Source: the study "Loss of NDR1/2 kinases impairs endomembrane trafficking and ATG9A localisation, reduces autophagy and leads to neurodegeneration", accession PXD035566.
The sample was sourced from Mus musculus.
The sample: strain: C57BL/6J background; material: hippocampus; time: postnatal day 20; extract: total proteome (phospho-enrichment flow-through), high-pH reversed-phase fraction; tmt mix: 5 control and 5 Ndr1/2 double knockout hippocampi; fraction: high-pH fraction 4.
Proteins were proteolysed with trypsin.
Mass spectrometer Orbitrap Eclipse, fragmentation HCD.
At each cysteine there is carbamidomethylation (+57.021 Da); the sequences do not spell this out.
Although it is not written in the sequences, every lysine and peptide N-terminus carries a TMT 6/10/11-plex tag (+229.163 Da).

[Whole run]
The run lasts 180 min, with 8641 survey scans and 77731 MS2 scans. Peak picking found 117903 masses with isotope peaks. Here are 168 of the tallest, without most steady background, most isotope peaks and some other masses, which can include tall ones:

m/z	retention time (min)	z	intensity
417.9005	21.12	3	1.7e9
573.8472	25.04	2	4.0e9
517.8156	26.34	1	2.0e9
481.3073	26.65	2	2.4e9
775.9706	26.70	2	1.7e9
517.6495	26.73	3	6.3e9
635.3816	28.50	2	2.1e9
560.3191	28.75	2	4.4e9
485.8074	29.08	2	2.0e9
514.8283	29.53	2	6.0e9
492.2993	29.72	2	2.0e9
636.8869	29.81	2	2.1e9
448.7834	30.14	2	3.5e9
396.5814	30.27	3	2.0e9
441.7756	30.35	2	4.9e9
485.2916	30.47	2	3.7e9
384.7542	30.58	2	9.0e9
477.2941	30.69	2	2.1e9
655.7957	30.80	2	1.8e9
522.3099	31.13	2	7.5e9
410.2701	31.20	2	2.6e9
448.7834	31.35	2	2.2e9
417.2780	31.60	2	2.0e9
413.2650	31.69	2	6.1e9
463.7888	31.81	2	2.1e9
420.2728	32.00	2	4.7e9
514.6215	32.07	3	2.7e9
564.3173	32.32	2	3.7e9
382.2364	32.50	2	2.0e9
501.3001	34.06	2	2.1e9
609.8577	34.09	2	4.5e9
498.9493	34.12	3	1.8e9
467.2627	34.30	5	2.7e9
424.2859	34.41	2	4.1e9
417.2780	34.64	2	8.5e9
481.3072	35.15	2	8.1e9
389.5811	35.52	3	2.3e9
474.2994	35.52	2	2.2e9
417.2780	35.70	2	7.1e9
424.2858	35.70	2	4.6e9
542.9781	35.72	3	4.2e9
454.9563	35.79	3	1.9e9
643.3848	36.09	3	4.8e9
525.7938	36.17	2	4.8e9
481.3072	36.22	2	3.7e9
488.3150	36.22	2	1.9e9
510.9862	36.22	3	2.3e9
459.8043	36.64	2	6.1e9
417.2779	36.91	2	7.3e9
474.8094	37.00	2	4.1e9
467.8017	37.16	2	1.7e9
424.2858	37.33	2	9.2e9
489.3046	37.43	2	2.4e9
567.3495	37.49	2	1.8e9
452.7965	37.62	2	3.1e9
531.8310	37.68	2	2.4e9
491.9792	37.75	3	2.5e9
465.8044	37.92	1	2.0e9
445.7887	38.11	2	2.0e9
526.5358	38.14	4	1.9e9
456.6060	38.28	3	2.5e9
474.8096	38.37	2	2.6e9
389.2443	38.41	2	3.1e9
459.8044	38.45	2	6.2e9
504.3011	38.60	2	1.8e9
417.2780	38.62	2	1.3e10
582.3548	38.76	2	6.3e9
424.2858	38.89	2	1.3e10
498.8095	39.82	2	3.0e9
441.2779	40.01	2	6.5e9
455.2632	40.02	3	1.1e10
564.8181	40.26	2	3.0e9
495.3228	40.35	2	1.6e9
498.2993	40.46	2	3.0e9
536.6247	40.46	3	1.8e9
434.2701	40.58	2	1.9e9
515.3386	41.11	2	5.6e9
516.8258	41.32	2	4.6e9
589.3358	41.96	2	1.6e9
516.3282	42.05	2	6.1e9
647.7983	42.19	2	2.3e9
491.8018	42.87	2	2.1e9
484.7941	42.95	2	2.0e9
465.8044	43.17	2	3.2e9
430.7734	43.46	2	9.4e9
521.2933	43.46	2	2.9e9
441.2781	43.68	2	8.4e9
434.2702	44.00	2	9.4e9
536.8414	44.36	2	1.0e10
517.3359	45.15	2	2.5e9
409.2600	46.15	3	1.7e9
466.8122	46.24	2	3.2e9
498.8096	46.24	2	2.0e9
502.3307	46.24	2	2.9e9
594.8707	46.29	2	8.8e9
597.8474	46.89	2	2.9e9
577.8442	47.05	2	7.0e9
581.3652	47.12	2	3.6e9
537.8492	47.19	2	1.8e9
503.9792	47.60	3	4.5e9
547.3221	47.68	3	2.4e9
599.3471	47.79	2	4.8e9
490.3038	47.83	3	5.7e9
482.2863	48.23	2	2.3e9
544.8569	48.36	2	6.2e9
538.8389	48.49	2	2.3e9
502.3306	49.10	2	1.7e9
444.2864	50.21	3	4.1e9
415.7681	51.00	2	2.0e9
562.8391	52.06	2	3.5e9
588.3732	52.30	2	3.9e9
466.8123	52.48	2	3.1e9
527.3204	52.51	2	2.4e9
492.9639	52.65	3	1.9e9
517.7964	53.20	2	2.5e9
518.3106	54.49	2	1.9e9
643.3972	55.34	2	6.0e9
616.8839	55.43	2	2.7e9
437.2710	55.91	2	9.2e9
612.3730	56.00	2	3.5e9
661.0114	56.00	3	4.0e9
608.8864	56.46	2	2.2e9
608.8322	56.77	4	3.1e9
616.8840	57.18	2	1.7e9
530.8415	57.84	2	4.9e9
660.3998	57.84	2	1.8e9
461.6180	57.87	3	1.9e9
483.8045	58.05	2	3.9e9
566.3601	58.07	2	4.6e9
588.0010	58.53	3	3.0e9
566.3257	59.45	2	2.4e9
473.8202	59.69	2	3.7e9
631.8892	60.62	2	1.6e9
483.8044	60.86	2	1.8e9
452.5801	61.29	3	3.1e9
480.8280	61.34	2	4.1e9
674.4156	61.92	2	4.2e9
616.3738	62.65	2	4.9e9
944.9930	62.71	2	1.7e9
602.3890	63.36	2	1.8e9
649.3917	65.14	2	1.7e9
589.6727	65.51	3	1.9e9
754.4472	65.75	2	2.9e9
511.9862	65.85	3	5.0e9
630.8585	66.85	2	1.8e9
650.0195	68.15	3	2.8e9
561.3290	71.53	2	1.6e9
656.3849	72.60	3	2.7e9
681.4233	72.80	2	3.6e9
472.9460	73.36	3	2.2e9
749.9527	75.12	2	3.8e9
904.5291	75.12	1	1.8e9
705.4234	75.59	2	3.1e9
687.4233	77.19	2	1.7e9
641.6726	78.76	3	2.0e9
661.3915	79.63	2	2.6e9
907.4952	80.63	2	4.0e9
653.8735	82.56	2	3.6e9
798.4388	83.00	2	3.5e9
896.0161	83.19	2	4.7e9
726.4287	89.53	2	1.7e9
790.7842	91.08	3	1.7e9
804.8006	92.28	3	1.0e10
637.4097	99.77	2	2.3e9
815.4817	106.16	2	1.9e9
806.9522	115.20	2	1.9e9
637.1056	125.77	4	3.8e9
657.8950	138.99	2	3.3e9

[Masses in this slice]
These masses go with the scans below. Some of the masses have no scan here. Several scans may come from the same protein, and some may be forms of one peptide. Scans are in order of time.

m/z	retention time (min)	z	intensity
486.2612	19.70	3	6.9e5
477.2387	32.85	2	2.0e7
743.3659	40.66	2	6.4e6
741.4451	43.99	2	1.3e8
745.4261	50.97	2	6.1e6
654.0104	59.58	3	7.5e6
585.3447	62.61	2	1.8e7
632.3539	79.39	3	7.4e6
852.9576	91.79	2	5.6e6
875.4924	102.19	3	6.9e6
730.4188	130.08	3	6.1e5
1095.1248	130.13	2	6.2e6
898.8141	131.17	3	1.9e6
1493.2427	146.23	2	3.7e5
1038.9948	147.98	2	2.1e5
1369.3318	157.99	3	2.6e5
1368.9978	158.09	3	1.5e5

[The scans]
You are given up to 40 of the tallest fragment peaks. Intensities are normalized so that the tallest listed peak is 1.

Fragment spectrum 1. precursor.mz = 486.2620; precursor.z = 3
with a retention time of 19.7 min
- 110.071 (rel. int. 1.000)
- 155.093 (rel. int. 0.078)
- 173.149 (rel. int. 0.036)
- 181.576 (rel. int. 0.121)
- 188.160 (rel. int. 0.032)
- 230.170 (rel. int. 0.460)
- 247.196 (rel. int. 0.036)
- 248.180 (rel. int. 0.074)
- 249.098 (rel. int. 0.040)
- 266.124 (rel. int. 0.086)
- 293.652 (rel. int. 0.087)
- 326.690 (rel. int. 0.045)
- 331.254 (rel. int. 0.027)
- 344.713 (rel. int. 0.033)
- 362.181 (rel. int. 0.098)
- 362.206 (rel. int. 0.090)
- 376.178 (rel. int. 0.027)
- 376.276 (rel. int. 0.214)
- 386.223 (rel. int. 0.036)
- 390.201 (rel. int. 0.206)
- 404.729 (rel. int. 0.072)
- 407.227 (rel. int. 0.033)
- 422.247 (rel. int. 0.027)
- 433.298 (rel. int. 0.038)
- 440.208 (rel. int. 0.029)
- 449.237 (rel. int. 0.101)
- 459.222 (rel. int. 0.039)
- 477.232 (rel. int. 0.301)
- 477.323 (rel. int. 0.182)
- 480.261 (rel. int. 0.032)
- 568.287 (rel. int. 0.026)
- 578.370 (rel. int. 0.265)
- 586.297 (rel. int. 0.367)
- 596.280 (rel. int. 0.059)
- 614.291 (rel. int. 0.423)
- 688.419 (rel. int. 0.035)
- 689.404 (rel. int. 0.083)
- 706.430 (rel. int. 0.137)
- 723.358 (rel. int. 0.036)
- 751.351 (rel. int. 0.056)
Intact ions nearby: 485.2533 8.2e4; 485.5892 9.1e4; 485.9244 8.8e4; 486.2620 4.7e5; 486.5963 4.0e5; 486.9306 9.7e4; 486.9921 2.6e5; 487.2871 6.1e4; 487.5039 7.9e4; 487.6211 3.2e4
Marked peaks: H immonium 110.071, whole tag 230.170, HQ internal 266.124, y4-H2O^2+ 344.713, a1 362.206, b4^2+ 376.178, y1 376.276, b1 390.201, y5^2+ 422.247, b5^2+ 440.208, a2 449.237, b2-H2O 459.222, b2 477.232, y2 477.323, precursor-H2O^3+ 480.261, y3 578.370, a3 586.297, b3-H2O 596.280, b3 614.291, y4-H2O 688.419, y4-NH3 689.404, y4 706.430, a4 723.358, b4 751.351
Best match: CSHHQTTK
Confidence in the match: almost certain, 99%
Source protein: Transmembrane protein 201 (Tmem201, A2A8U2)

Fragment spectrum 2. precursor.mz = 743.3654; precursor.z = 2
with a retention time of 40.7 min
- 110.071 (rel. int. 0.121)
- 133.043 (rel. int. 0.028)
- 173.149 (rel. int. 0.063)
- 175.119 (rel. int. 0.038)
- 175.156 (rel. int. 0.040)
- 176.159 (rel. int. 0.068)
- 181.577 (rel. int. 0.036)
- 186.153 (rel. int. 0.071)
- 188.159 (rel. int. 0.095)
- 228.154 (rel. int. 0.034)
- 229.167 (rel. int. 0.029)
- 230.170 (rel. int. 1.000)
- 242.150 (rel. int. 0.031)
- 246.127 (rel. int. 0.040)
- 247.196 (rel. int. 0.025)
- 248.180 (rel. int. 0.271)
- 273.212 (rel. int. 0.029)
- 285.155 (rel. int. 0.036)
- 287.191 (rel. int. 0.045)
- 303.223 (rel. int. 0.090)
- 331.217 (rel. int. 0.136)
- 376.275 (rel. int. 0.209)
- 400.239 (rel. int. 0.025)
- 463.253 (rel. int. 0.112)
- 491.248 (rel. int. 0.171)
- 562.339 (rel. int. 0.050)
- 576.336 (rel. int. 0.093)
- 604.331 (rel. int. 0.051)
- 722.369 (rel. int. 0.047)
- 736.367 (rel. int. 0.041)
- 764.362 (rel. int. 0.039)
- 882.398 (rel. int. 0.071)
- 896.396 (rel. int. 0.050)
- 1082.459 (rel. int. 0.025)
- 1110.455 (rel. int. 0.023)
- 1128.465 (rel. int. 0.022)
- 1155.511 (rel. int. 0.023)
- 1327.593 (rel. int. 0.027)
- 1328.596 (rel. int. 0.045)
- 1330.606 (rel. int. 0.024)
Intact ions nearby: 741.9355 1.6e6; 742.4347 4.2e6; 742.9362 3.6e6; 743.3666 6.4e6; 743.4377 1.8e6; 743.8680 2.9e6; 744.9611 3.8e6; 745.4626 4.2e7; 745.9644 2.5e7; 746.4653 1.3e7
Marked peaks: C(cam) immonium 133.043, whole tag 230.170, a1 303.223, b1 331.217, y1 376.275, a2 463.253, b2 491.248, y3 562.339, a3 576.336, b3 604.331, y4 722.369, a4 736.367, b4 764.362, y5 882.398, a7 1082.459, b7 1110.455, y7 1155.511
Best match: TCICCGEK
Confidence in the match: almost certain, 99%
Source protein: Na(+)/citrate cotransporter (Slc13a5, Q67BT3)

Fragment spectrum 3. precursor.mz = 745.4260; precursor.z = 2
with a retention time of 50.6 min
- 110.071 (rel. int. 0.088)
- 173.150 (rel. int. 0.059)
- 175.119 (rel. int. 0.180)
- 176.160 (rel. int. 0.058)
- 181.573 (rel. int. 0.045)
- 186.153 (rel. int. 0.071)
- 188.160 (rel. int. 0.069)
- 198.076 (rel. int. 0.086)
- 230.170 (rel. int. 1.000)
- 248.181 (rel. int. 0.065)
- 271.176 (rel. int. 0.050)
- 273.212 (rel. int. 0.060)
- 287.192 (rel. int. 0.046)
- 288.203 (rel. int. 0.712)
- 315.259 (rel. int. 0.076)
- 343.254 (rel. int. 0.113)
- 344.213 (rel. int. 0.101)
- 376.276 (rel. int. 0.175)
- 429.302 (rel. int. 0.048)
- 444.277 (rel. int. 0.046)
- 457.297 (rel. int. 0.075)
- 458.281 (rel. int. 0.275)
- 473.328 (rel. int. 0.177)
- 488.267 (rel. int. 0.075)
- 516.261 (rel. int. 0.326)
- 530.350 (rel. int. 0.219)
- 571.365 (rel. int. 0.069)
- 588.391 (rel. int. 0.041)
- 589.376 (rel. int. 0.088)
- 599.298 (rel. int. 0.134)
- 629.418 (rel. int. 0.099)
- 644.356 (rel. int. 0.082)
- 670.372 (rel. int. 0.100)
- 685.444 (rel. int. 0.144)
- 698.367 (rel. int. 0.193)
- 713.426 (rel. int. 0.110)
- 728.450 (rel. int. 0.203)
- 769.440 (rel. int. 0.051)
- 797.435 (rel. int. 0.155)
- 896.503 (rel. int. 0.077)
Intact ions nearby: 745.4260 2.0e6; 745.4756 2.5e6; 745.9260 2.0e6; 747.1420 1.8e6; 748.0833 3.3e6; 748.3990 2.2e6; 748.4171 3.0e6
Marked peaks: whole tag 230.170, b1 287.192, b2 344.213, y1 376.276, y2 473.328, a4 488.267, b4 516.261, y3 530.350, b5-CH4SO 599.298, y4 629.418, b6-CH4SO 698.367, precursor-CH4SO^2+ 713.426, b7-CH4SO 797.435, b8-CH4SO 896.503
Best match: GGGDM[Oxidation]VVVGPK
Confidence in the match: almost certain, 99%
Source protein: Tudor and KH domain-containing protein (Tdrkh, Q80VL1)

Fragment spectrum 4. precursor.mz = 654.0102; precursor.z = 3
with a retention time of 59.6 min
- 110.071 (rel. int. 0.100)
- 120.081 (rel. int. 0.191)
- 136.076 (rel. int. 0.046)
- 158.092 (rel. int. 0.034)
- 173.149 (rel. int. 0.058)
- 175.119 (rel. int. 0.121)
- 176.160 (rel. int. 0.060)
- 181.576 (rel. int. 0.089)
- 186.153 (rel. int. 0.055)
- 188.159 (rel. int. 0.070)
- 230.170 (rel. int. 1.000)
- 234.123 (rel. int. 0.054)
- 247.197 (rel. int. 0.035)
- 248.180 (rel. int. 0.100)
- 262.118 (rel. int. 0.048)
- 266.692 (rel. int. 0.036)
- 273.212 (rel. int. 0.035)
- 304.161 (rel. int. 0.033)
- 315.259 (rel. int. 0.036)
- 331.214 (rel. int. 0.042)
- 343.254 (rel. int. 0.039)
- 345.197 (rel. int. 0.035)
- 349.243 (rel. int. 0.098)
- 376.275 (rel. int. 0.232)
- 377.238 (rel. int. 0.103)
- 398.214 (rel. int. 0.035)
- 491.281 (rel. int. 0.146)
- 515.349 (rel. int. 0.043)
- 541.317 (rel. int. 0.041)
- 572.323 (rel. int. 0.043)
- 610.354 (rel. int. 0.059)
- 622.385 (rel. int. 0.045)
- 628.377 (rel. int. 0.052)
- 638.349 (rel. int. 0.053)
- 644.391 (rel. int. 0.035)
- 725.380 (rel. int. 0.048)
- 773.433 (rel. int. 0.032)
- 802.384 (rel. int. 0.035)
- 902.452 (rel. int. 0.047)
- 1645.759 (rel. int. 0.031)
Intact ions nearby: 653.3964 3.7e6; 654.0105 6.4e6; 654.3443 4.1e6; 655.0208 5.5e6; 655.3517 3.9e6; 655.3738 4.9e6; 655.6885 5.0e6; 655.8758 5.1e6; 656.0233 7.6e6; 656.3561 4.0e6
Marked peaks: F immonium 120.081, whole tag 230.170, y2^2+ 266.692, y3^2+ 331.214, a1 349.243, y1 376.275, b1 377.238, b2 491.281, y2-NH3 515.349, a3 610.354, b3 638.349, y3-NH3 644.391, b4 725.380, y4-NH3 773.433
Best match: FNFSSQTEEERK
Confidence in the match: almost certain, 99%
Source protein: Na(+)/citrate cotransporter (Slc13a5, Q67BT3)

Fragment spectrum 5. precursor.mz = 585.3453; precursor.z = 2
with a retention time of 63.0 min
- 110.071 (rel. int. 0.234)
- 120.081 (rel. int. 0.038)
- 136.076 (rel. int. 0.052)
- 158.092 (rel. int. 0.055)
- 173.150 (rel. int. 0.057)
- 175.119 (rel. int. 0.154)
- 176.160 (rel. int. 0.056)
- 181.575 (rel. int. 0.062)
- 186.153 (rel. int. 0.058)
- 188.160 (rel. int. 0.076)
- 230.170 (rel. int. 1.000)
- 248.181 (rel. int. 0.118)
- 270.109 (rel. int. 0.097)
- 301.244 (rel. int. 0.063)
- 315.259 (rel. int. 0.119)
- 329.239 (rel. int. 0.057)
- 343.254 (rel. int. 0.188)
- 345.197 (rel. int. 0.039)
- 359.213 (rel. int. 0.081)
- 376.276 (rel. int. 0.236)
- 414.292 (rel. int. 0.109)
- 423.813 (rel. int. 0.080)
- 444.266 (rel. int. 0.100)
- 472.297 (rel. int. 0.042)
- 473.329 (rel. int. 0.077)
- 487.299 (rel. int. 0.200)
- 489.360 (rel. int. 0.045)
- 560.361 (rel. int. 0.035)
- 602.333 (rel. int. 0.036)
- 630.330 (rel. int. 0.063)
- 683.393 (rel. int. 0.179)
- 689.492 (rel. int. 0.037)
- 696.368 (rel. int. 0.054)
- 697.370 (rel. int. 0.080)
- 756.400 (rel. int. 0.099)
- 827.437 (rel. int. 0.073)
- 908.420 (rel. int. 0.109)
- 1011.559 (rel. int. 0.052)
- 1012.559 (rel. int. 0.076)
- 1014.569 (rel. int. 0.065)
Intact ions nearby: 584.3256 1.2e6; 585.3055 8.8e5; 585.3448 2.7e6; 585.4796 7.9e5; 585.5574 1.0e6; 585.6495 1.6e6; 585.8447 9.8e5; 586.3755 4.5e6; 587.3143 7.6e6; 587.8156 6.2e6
Marked peaks: y1-NH3 158.092, y1 175.119, whole tag 230.170, PGD internal 270.109, a1 315.259, b1 343.254, b2 414.292, y5 487.299, b5 683.393, y8 756.400, y9 827.437
Best match: LAPGDLAGAR
Confidence in the match: almost certain, 99%
Source protein: Chondroadherin-like protein (Chadl, E9Q7T7)

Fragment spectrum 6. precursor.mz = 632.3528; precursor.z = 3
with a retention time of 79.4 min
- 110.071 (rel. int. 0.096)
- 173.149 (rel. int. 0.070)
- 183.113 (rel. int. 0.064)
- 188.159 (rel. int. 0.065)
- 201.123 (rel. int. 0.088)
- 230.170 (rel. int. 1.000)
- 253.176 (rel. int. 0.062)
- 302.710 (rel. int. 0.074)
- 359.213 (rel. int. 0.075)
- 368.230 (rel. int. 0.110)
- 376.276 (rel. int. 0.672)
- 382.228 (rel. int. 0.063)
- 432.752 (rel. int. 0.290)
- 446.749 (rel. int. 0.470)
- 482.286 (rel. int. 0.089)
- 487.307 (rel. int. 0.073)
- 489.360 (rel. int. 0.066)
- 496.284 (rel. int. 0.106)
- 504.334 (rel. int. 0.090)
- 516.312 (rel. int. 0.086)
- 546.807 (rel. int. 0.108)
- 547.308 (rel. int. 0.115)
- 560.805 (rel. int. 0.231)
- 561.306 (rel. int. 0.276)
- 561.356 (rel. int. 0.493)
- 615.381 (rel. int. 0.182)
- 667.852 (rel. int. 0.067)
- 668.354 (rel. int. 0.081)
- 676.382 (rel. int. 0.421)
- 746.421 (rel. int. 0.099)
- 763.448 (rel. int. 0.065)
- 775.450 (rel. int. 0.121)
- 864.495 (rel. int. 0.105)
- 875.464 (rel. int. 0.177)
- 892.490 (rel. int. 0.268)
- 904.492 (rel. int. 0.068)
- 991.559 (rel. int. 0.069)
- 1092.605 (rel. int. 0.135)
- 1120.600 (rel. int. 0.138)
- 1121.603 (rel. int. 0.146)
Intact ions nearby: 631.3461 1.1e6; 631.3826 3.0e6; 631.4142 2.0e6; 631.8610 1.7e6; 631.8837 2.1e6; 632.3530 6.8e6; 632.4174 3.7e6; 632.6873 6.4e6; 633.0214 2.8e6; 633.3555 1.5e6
Marked peaks: whole tag 230.170, y1 376.276, b4^2+ 382.228, b5^2+ 446.749, y2-NH3 487.307, b6^2+ 496.284, y2 504.334, b2-NH3 516.312, b7^2+ 560.805, b7^2+ isotope 561.306, y3 561.356, b3-NH3 615.381, b9^2+ 667.852, b9^2+ isotope 668.354, y4 676.382, b4-NH3 746.421, b4 763.448, y5 775.450, a5 864.495, b5-NH3 875.464, b5 892.490, y6 904.492, b6 991.559, a7 1092.605, b7 1120.600, b7 isotope 1121.603
Best match: RFVMEVEVDGQK
Confidence in the match: almost certain, 99%
Source protein: Interleukin enhancer-binding factor 3 (Ilf3, Q9Z1X4) (or a close relative)

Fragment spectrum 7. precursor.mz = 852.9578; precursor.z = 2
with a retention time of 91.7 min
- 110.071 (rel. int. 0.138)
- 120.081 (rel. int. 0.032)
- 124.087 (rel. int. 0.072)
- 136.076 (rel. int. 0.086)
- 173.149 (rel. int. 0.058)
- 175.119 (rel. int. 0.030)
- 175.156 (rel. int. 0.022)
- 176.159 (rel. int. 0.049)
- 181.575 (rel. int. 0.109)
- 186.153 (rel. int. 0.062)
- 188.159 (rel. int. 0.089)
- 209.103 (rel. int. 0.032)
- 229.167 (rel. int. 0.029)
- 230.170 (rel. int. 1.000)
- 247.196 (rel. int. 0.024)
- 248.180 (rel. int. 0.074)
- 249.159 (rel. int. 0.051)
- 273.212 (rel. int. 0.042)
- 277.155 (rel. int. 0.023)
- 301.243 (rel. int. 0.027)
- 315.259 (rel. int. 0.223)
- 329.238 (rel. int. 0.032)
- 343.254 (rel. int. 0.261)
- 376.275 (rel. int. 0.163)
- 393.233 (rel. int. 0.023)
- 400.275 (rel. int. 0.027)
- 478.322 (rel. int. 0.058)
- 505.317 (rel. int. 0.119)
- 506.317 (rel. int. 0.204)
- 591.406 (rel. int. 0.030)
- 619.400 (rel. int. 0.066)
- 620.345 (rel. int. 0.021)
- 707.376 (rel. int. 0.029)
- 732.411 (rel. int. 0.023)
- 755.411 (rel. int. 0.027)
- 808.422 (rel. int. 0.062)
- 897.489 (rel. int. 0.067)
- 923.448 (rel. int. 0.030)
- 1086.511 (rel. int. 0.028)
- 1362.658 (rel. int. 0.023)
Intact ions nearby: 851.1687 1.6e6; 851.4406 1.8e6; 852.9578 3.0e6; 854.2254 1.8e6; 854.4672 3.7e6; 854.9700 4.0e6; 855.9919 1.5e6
Marked peaks: Y immonium 136.076, whole tag 230.170, YL-CO internal 249.159, YL internal 277.155, a1 315.259, b1 343.254, y1 376.275, a2 478.322, y2 505.317, b2 506.317, a3 591.406, b3 619.400, y3 620.345, y4 707.376, y5 808.422, b5 897.489, y6 923.448, y7 1086.511, y9 1362.658
Best match: IYLYDTSDEK
Confidence in the match: almost certain, 99%
Source protein: Tudor and KH domain-containing protein (Tdrkh, Q80VL1)

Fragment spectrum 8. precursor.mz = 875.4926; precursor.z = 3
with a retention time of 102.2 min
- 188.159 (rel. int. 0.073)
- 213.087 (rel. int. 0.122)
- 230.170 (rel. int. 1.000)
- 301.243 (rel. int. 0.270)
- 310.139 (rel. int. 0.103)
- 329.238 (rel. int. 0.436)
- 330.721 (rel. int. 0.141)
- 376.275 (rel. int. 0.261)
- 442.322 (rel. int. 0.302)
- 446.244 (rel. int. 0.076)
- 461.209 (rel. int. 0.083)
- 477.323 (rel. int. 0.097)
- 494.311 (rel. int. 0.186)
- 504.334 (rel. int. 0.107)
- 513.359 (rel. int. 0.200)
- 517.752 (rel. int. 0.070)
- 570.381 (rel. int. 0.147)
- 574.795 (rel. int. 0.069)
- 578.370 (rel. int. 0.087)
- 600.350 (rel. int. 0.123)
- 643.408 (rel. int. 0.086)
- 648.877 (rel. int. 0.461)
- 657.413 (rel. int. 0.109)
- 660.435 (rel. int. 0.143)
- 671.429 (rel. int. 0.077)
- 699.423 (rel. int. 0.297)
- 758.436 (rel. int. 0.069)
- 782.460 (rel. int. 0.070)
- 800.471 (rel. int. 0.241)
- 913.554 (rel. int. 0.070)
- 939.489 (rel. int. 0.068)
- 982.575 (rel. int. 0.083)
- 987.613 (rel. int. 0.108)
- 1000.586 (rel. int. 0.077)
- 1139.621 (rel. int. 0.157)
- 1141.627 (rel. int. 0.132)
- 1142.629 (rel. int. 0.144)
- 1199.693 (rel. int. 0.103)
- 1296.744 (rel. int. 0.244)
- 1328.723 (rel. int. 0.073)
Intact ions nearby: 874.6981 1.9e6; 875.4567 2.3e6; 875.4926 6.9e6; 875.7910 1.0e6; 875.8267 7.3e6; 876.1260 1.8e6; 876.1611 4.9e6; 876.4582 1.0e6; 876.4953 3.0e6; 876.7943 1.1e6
Marked peaks: DP internal 213.087, whole tag 230.170, a1 301.243, DPP internal 310.139, b1 329.238, y3^2+ 330.721, y1 376.275, b2 442.322, y6^2+ 494.311, y2 504.334, b3 513.359, b4 570.381, y8^2+ 600.350, y3-NH3 643.408, y9^2+ 648.877, y3 660.435, a5 671.429, b5 699.423, y4-NH3 758.436, b6-H2O 782.460, b6 800.471, b7 913.554, b8-H2O 982.575, y6 987.613, b8 1000.586, y19-H2O^2+ 1139.621, y8 1199.693, y9 1296.744, b11 1328.723
Best match: VLAGETLSVNDPPDVLDRQK
Confidence in the match: almost certain, 99%
Source protein: Interleukin enhancer-binding factor 3 (Ilf3, Q9Z1X4)

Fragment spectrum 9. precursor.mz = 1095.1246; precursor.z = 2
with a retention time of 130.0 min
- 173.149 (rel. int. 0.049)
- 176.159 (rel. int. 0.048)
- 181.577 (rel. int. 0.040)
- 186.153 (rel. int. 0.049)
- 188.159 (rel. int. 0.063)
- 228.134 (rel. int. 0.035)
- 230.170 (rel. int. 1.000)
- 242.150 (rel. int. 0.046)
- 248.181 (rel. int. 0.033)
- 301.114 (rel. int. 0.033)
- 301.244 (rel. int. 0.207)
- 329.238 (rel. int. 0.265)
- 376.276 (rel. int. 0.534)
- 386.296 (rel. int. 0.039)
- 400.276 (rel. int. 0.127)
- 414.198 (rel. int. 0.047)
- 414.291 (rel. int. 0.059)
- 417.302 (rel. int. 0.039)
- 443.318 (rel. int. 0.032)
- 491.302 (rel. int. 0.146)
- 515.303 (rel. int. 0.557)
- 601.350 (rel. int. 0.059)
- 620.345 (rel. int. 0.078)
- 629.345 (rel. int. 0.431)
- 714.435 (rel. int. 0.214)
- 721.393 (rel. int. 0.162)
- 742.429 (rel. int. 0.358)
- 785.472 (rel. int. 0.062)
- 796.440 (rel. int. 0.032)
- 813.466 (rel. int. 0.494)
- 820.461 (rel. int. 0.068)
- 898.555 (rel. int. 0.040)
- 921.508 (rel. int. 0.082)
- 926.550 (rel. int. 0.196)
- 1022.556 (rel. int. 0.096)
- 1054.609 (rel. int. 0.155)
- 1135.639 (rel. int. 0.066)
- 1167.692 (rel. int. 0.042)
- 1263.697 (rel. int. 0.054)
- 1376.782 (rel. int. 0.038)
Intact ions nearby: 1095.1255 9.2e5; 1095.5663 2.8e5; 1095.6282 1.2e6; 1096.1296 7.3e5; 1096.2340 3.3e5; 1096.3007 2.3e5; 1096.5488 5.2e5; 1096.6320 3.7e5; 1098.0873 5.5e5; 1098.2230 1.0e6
Marked peaks: NL internal 228.134, whole tag 230.170, IQ internal 242.150, ADN internal 301.114, a1 301.244, b1 329.238, y1 376.276, b2 400.276, ADNL internal 414.198, y2 491.302, b3 515.303, a4 601.350, y3 620.345, b4 629.345, a5 714.435, y4 721.393, b5 742.429, a6 785.472, b6-NH3 796.440, b6 813.466, y5 820.461, a7 898.555, y6 921.508, b7 926.550, y7 1022.556, b8 1054.609, y8 1135.639, b9 1167.692, y9 1263.697, y10 1376.782
Best match: VADNLAIQLTTVTEDK
Confidence in the match: almost certain, 99%
Source protein: Interleukin enhancer-binding factor 3 (Ilf3, Q9Z1X4)

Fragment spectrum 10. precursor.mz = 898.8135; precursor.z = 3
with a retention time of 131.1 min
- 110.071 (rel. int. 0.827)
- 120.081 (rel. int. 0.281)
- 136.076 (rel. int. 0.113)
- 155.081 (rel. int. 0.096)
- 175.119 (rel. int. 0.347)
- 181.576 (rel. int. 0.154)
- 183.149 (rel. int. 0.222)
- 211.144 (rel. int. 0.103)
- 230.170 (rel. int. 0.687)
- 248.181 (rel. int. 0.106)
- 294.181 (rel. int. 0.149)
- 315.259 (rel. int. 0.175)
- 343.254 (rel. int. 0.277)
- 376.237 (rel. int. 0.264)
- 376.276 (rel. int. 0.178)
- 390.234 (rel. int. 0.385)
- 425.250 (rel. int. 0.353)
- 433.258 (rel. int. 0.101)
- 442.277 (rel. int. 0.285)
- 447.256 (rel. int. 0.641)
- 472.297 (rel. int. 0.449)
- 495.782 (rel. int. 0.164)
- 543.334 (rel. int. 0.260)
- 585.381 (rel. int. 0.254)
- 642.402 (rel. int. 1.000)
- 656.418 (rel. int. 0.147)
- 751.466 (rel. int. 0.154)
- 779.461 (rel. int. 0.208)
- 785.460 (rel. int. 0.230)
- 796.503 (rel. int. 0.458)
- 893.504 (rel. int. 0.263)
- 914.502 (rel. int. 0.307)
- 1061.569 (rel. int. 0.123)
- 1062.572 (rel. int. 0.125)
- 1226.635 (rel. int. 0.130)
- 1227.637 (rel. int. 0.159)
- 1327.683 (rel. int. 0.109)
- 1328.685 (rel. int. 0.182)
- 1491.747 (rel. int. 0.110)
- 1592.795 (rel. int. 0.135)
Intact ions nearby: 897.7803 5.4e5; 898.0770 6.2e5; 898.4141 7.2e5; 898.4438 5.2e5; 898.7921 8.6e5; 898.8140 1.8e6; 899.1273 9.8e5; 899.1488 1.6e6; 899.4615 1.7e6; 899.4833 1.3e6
Marked peaks: H immonium 110.071, Y immonium 136.076, PG internal 155.081, y1 175.119, PL-CO internal 183.149, PL internal 211.144, whole tag 230.170, a1 315.259, b1 343.254, b5^2+ 390.234, y4-NH3 425.250, y4 442.277, b6^2+ 447.256, b2 472.297, b7^2+ 495.782, b3 585.381, b4 642.402, a5 751.466, b5 779.461, y8 796.503, b6 893.504, y12 1226.635, y12 isotope 1227.637, y13 1327.683
Best match: LELGHNPLTYTGEEDGLALPGLR
Confidence in the match: almost certain, 99%
Source protein: Chondroadherin-like protein (Chadl, E9Q7T7)

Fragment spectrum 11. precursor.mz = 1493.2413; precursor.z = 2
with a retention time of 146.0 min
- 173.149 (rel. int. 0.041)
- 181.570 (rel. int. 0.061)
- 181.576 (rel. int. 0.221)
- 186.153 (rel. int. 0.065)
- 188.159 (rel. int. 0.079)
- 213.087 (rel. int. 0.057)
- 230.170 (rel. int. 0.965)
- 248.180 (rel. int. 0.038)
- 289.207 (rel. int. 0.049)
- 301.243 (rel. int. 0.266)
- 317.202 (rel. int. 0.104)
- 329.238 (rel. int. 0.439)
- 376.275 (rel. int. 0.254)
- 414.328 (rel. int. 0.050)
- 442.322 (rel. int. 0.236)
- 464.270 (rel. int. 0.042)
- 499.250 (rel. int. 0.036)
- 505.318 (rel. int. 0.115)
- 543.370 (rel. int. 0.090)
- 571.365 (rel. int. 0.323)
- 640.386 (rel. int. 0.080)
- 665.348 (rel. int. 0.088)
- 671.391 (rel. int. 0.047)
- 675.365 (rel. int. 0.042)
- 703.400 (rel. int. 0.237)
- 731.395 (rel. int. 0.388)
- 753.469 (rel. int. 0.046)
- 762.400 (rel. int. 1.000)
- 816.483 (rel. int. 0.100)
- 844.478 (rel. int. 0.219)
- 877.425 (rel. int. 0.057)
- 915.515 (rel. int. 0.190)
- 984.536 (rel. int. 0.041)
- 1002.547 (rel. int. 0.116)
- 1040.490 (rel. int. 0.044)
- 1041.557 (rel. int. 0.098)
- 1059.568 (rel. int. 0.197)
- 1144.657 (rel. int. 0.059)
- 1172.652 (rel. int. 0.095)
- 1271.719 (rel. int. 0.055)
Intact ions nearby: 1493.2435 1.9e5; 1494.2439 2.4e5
Marked peaks: PD internal 213.087, whole tag 230.170, a1 301.243, b1 329.238, y1 376.275, a2 414.328, b2 442.322, y2 505.318, a3 543.370, b3 571.365, y3 665.348, a4 703.400, b4 731.395, y4 762.400, a5 816.483, b5 844.478, y5 877.425, b6 915.515, b7-H2O 984.536, b7 1002.547, y6 1040.490, b8-H2O 1041.557, b8 1059.568, a9 1144.657, b9 1172.652, b10 1271.719
Best match: VLECLASGIVM[Oxidation]PDGSGIYDPCEK isolated at M+1
Confidence in the match: almost certain, 98%
Source protein: Interleukin enhancer-binding factor 3 (Ilf3, Q9Z1X4)

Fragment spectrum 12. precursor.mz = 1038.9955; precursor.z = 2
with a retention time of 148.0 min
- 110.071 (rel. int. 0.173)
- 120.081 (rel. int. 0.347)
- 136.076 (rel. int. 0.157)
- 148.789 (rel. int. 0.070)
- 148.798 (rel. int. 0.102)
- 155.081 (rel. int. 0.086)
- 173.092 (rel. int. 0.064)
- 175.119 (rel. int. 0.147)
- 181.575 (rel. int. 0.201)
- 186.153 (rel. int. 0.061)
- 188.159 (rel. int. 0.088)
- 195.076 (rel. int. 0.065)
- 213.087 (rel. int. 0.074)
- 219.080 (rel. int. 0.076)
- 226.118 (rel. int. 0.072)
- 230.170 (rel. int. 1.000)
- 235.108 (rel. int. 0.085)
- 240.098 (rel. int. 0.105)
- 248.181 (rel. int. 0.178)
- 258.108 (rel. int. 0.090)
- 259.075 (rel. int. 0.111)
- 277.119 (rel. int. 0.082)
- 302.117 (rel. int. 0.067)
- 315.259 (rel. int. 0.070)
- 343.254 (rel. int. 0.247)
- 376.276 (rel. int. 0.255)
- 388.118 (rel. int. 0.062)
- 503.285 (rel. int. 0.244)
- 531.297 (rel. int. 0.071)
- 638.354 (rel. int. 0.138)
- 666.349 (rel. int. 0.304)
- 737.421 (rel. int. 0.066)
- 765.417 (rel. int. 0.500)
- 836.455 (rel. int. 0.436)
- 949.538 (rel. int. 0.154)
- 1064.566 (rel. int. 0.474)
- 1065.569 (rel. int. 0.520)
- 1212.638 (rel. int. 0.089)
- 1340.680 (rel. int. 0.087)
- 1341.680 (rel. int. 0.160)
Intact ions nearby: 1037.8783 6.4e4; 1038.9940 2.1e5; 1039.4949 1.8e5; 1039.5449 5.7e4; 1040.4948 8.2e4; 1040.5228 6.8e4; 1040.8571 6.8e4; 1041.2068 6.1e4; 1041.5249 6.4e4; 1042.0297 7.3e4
Marked peaks: no assignments
Best match: no reliable match

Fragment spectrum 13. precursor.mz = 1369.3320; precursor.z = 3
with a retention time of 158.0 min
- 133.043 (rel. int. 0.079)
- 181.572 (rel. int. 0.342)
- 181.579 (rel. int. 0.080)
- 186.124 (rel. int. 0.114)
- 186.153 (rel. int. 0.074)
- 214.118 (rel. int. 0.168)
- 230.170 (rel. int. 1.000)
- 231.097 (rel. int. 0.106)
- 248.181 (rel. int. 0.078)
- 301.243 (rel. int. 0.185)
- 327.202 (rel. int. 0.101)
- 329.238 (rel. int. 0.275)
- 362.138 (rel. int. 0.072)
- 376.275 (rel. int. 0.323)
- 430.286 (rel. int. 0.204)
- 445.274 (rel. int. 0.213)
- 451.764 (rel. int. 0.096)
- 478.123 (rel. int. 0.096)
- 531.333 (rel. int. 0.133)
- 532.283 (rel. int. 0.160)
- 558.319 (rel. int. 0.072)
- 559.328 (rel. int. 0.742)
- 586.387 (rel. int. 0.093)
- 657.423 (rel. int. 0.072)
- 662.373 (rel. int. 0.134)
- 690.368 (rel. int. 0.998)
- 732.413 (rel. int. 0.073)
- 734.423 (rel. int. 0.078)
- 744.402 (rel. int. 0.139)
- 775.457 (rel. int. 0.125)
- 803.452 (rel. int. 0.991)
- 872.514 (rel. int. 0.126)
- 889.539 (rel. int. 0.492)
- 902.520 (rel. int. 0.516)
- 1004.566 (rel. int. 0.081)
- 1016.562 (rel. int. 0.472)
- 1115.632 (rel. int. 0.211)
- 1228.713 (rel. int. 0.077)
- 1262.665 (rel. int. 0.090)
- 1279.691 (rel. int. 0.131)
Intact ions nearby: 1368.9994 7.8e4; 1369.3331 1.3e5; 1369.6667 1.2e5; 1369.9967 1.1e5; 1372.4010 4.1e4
Marked peaks: C(cam) immonium 133.043, VN-CO internal 186.124, VN internal 214.118, whole tag 230.170, TE internal 231.097, a1 301.243, LVN internal 327.202, b1 329.238, TEM internal 362.138, y1 376.275, b2 430.286, y7^2+ 445.274, CSDD internal 478.123, a3 531.333, b3 559.328, y3-NH3 586.387, y4-NH3 657.423, a4 662.373, b4 690.368, a5 775.457, b5 803.452, y7-NH3 872.514, y7 889.539, b6 902.520, y8 1004.566, b7 1016.562, b8 1115.632, b9 1228.713, y10-NH3 1262.665, y10 1279.691
Best match: VTEMLVNVLSICSDDELM[Oxidation]TEGEDQFDGSAAARK isolated at M+1
Confidence in the match: highly likely, 90%
Source protein: Serine/threonine-protein phosphatase (Ppp3cb, E0CZ78)

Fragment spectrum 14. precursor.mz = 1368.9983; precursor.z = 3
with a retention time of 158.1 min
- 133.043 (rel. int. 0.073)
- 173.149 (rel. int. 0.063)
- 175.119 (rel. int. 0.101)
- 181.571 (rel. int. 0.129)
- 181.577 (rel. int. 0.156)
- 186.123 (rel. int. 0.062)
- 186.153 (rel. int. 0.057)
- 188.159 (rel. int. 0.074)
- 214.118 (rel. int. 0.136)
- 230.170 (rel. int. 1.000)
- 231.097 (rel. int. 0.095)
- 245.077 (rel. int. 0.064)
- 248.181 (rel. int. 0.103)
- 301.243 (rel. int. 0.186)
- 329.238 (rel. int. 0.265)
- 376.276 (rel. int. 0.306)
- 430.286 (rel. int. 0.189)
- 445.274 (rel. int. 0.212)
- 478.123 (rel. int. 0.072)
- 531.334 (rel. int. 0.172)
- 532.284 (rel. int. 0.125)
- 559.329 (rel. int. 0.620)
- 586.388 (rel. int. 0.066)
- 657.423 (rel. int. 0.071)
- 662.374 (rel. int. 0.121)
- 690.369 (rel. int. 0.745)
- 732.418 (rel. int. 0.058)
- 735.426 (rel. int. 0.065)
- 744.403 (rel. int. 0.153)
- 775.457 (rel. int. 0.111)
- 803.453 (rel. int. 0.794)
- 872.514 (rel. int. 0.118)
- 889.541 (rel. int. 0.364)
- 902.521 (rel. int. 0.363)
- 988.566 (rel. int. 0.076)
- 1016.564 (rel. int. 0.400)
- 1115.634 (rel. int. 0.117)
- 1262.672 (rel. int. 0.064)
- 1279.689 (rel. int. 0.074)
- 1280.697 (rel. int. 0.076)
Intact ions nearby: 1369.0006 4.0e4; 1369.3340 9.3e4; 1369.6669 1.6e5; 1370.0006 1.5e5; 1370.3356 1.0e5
Marked peaks: C(cam) immonium 133.043, VN-CO internal 186.123, VN internal 214.118, whole tag 230.170, TE internal 231.097, DE internal 245.077, a1 301.243, b1 329.238, y1 376.276, b2 430.286, y7^2+ 445.274, CSDD internal 478.123, a3 531.334, b3 559.329, y3-NH3 586.388, y4-NH3 657.423, a4 662.374, b4 690.369, a5 775.457, b5 803.453, y7-NH3 872.514, y7 889.541, b6 902.521, a7 988.566, b7 1016.564, b8 1115.634, y10-NH3 1262.672, y10 1279.689, y10 isotope 1280.697
Best match: VTEMLVNVLSICSDDELM[Oxidation]TEGEDQFDGSAAARK
Confidence in the match: highly likely, 90%
Source protein: Serine/threonine-protein phosphatase (Ppp3cb, E0CZ78)

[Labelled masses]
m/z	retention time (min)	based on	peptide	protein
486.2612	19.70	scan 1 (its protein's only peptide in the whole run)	CSHHQTTK	Tmem201 (rests on one peptide)
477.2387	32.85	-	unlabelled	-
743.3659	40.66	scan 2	TCICCGEK	Slc13a5
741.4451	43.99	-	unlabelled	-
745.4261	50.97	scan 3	GGGDM[Oxidation]VVVGPK	Tdrkh
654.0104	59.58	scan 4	FNFSSQTEEERK	Slc13a5
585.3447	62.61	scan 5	LAPGDLAGAR	Chadl
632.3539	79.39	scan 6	RFVMEVEVDGQK	Ilf3 (or a close relative)
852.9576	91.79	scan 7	IYLYDTSDEK	Tdrkh
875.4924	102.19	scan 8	VLAGETLSVNDPPDVLDRQK	Ilf3
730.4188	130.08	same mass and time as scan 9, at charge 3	VADNLAIQLTTVTEDK	Ilf3
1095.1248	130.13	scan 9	VADNLAIQLTTVTEDK	Ilf3
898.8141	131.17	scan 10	LELGHNPLTYTGEEDGLALPGLR	Chadl
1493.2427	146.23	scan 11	VLECLASGIVM[Oxidation]PDGSGIYDPCEK isolated at M+1	Ilf3
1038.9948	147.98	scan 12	unlabelled	-
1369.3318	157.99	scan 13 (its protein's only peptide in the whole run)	VTEMLVNVLSICSDDELM[Oxidation]TEGEDQFDGSAAARK isolated at M+1	Ppp3cb (rests on one peptide)
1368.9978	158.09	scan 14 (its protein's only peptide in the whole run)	VTEMLVNVLSICSDDELM[Oxidation]TEGEDQFDGSAAARK	Ppp3cb (rests on one peptide)

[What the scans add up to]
- Scans 2 and 4: 2 peptides of Na(+)/citrate cotransporter (Slc13a5, Q67BT3). These scans cover residues 287-294 and 381-392 of its 572 residues.
- Scans 3 and 7: 2 peptides of Tudor and KH domain-containing protein (Tdrkh, Q80VL1). These scans cover residues 257-267 and 469-478 of its 560 residues.
- Scans 5 and 10: 2 peptides of Chondroadherin-like protein (Chadl, E9Q7T7). These scans cover residues 234-256 and 535-544 of its 748 residues.
- Scans 6, 8, 9 and 11: 4 peptides of Interleukin enhancer-binding factor 3 (Ilf3, Q9Z1X4). These scans cover residues 128-143, 183-202, 275-297 and 554-565 of its 898 residues. 1 of the peptides could also come from a close relative.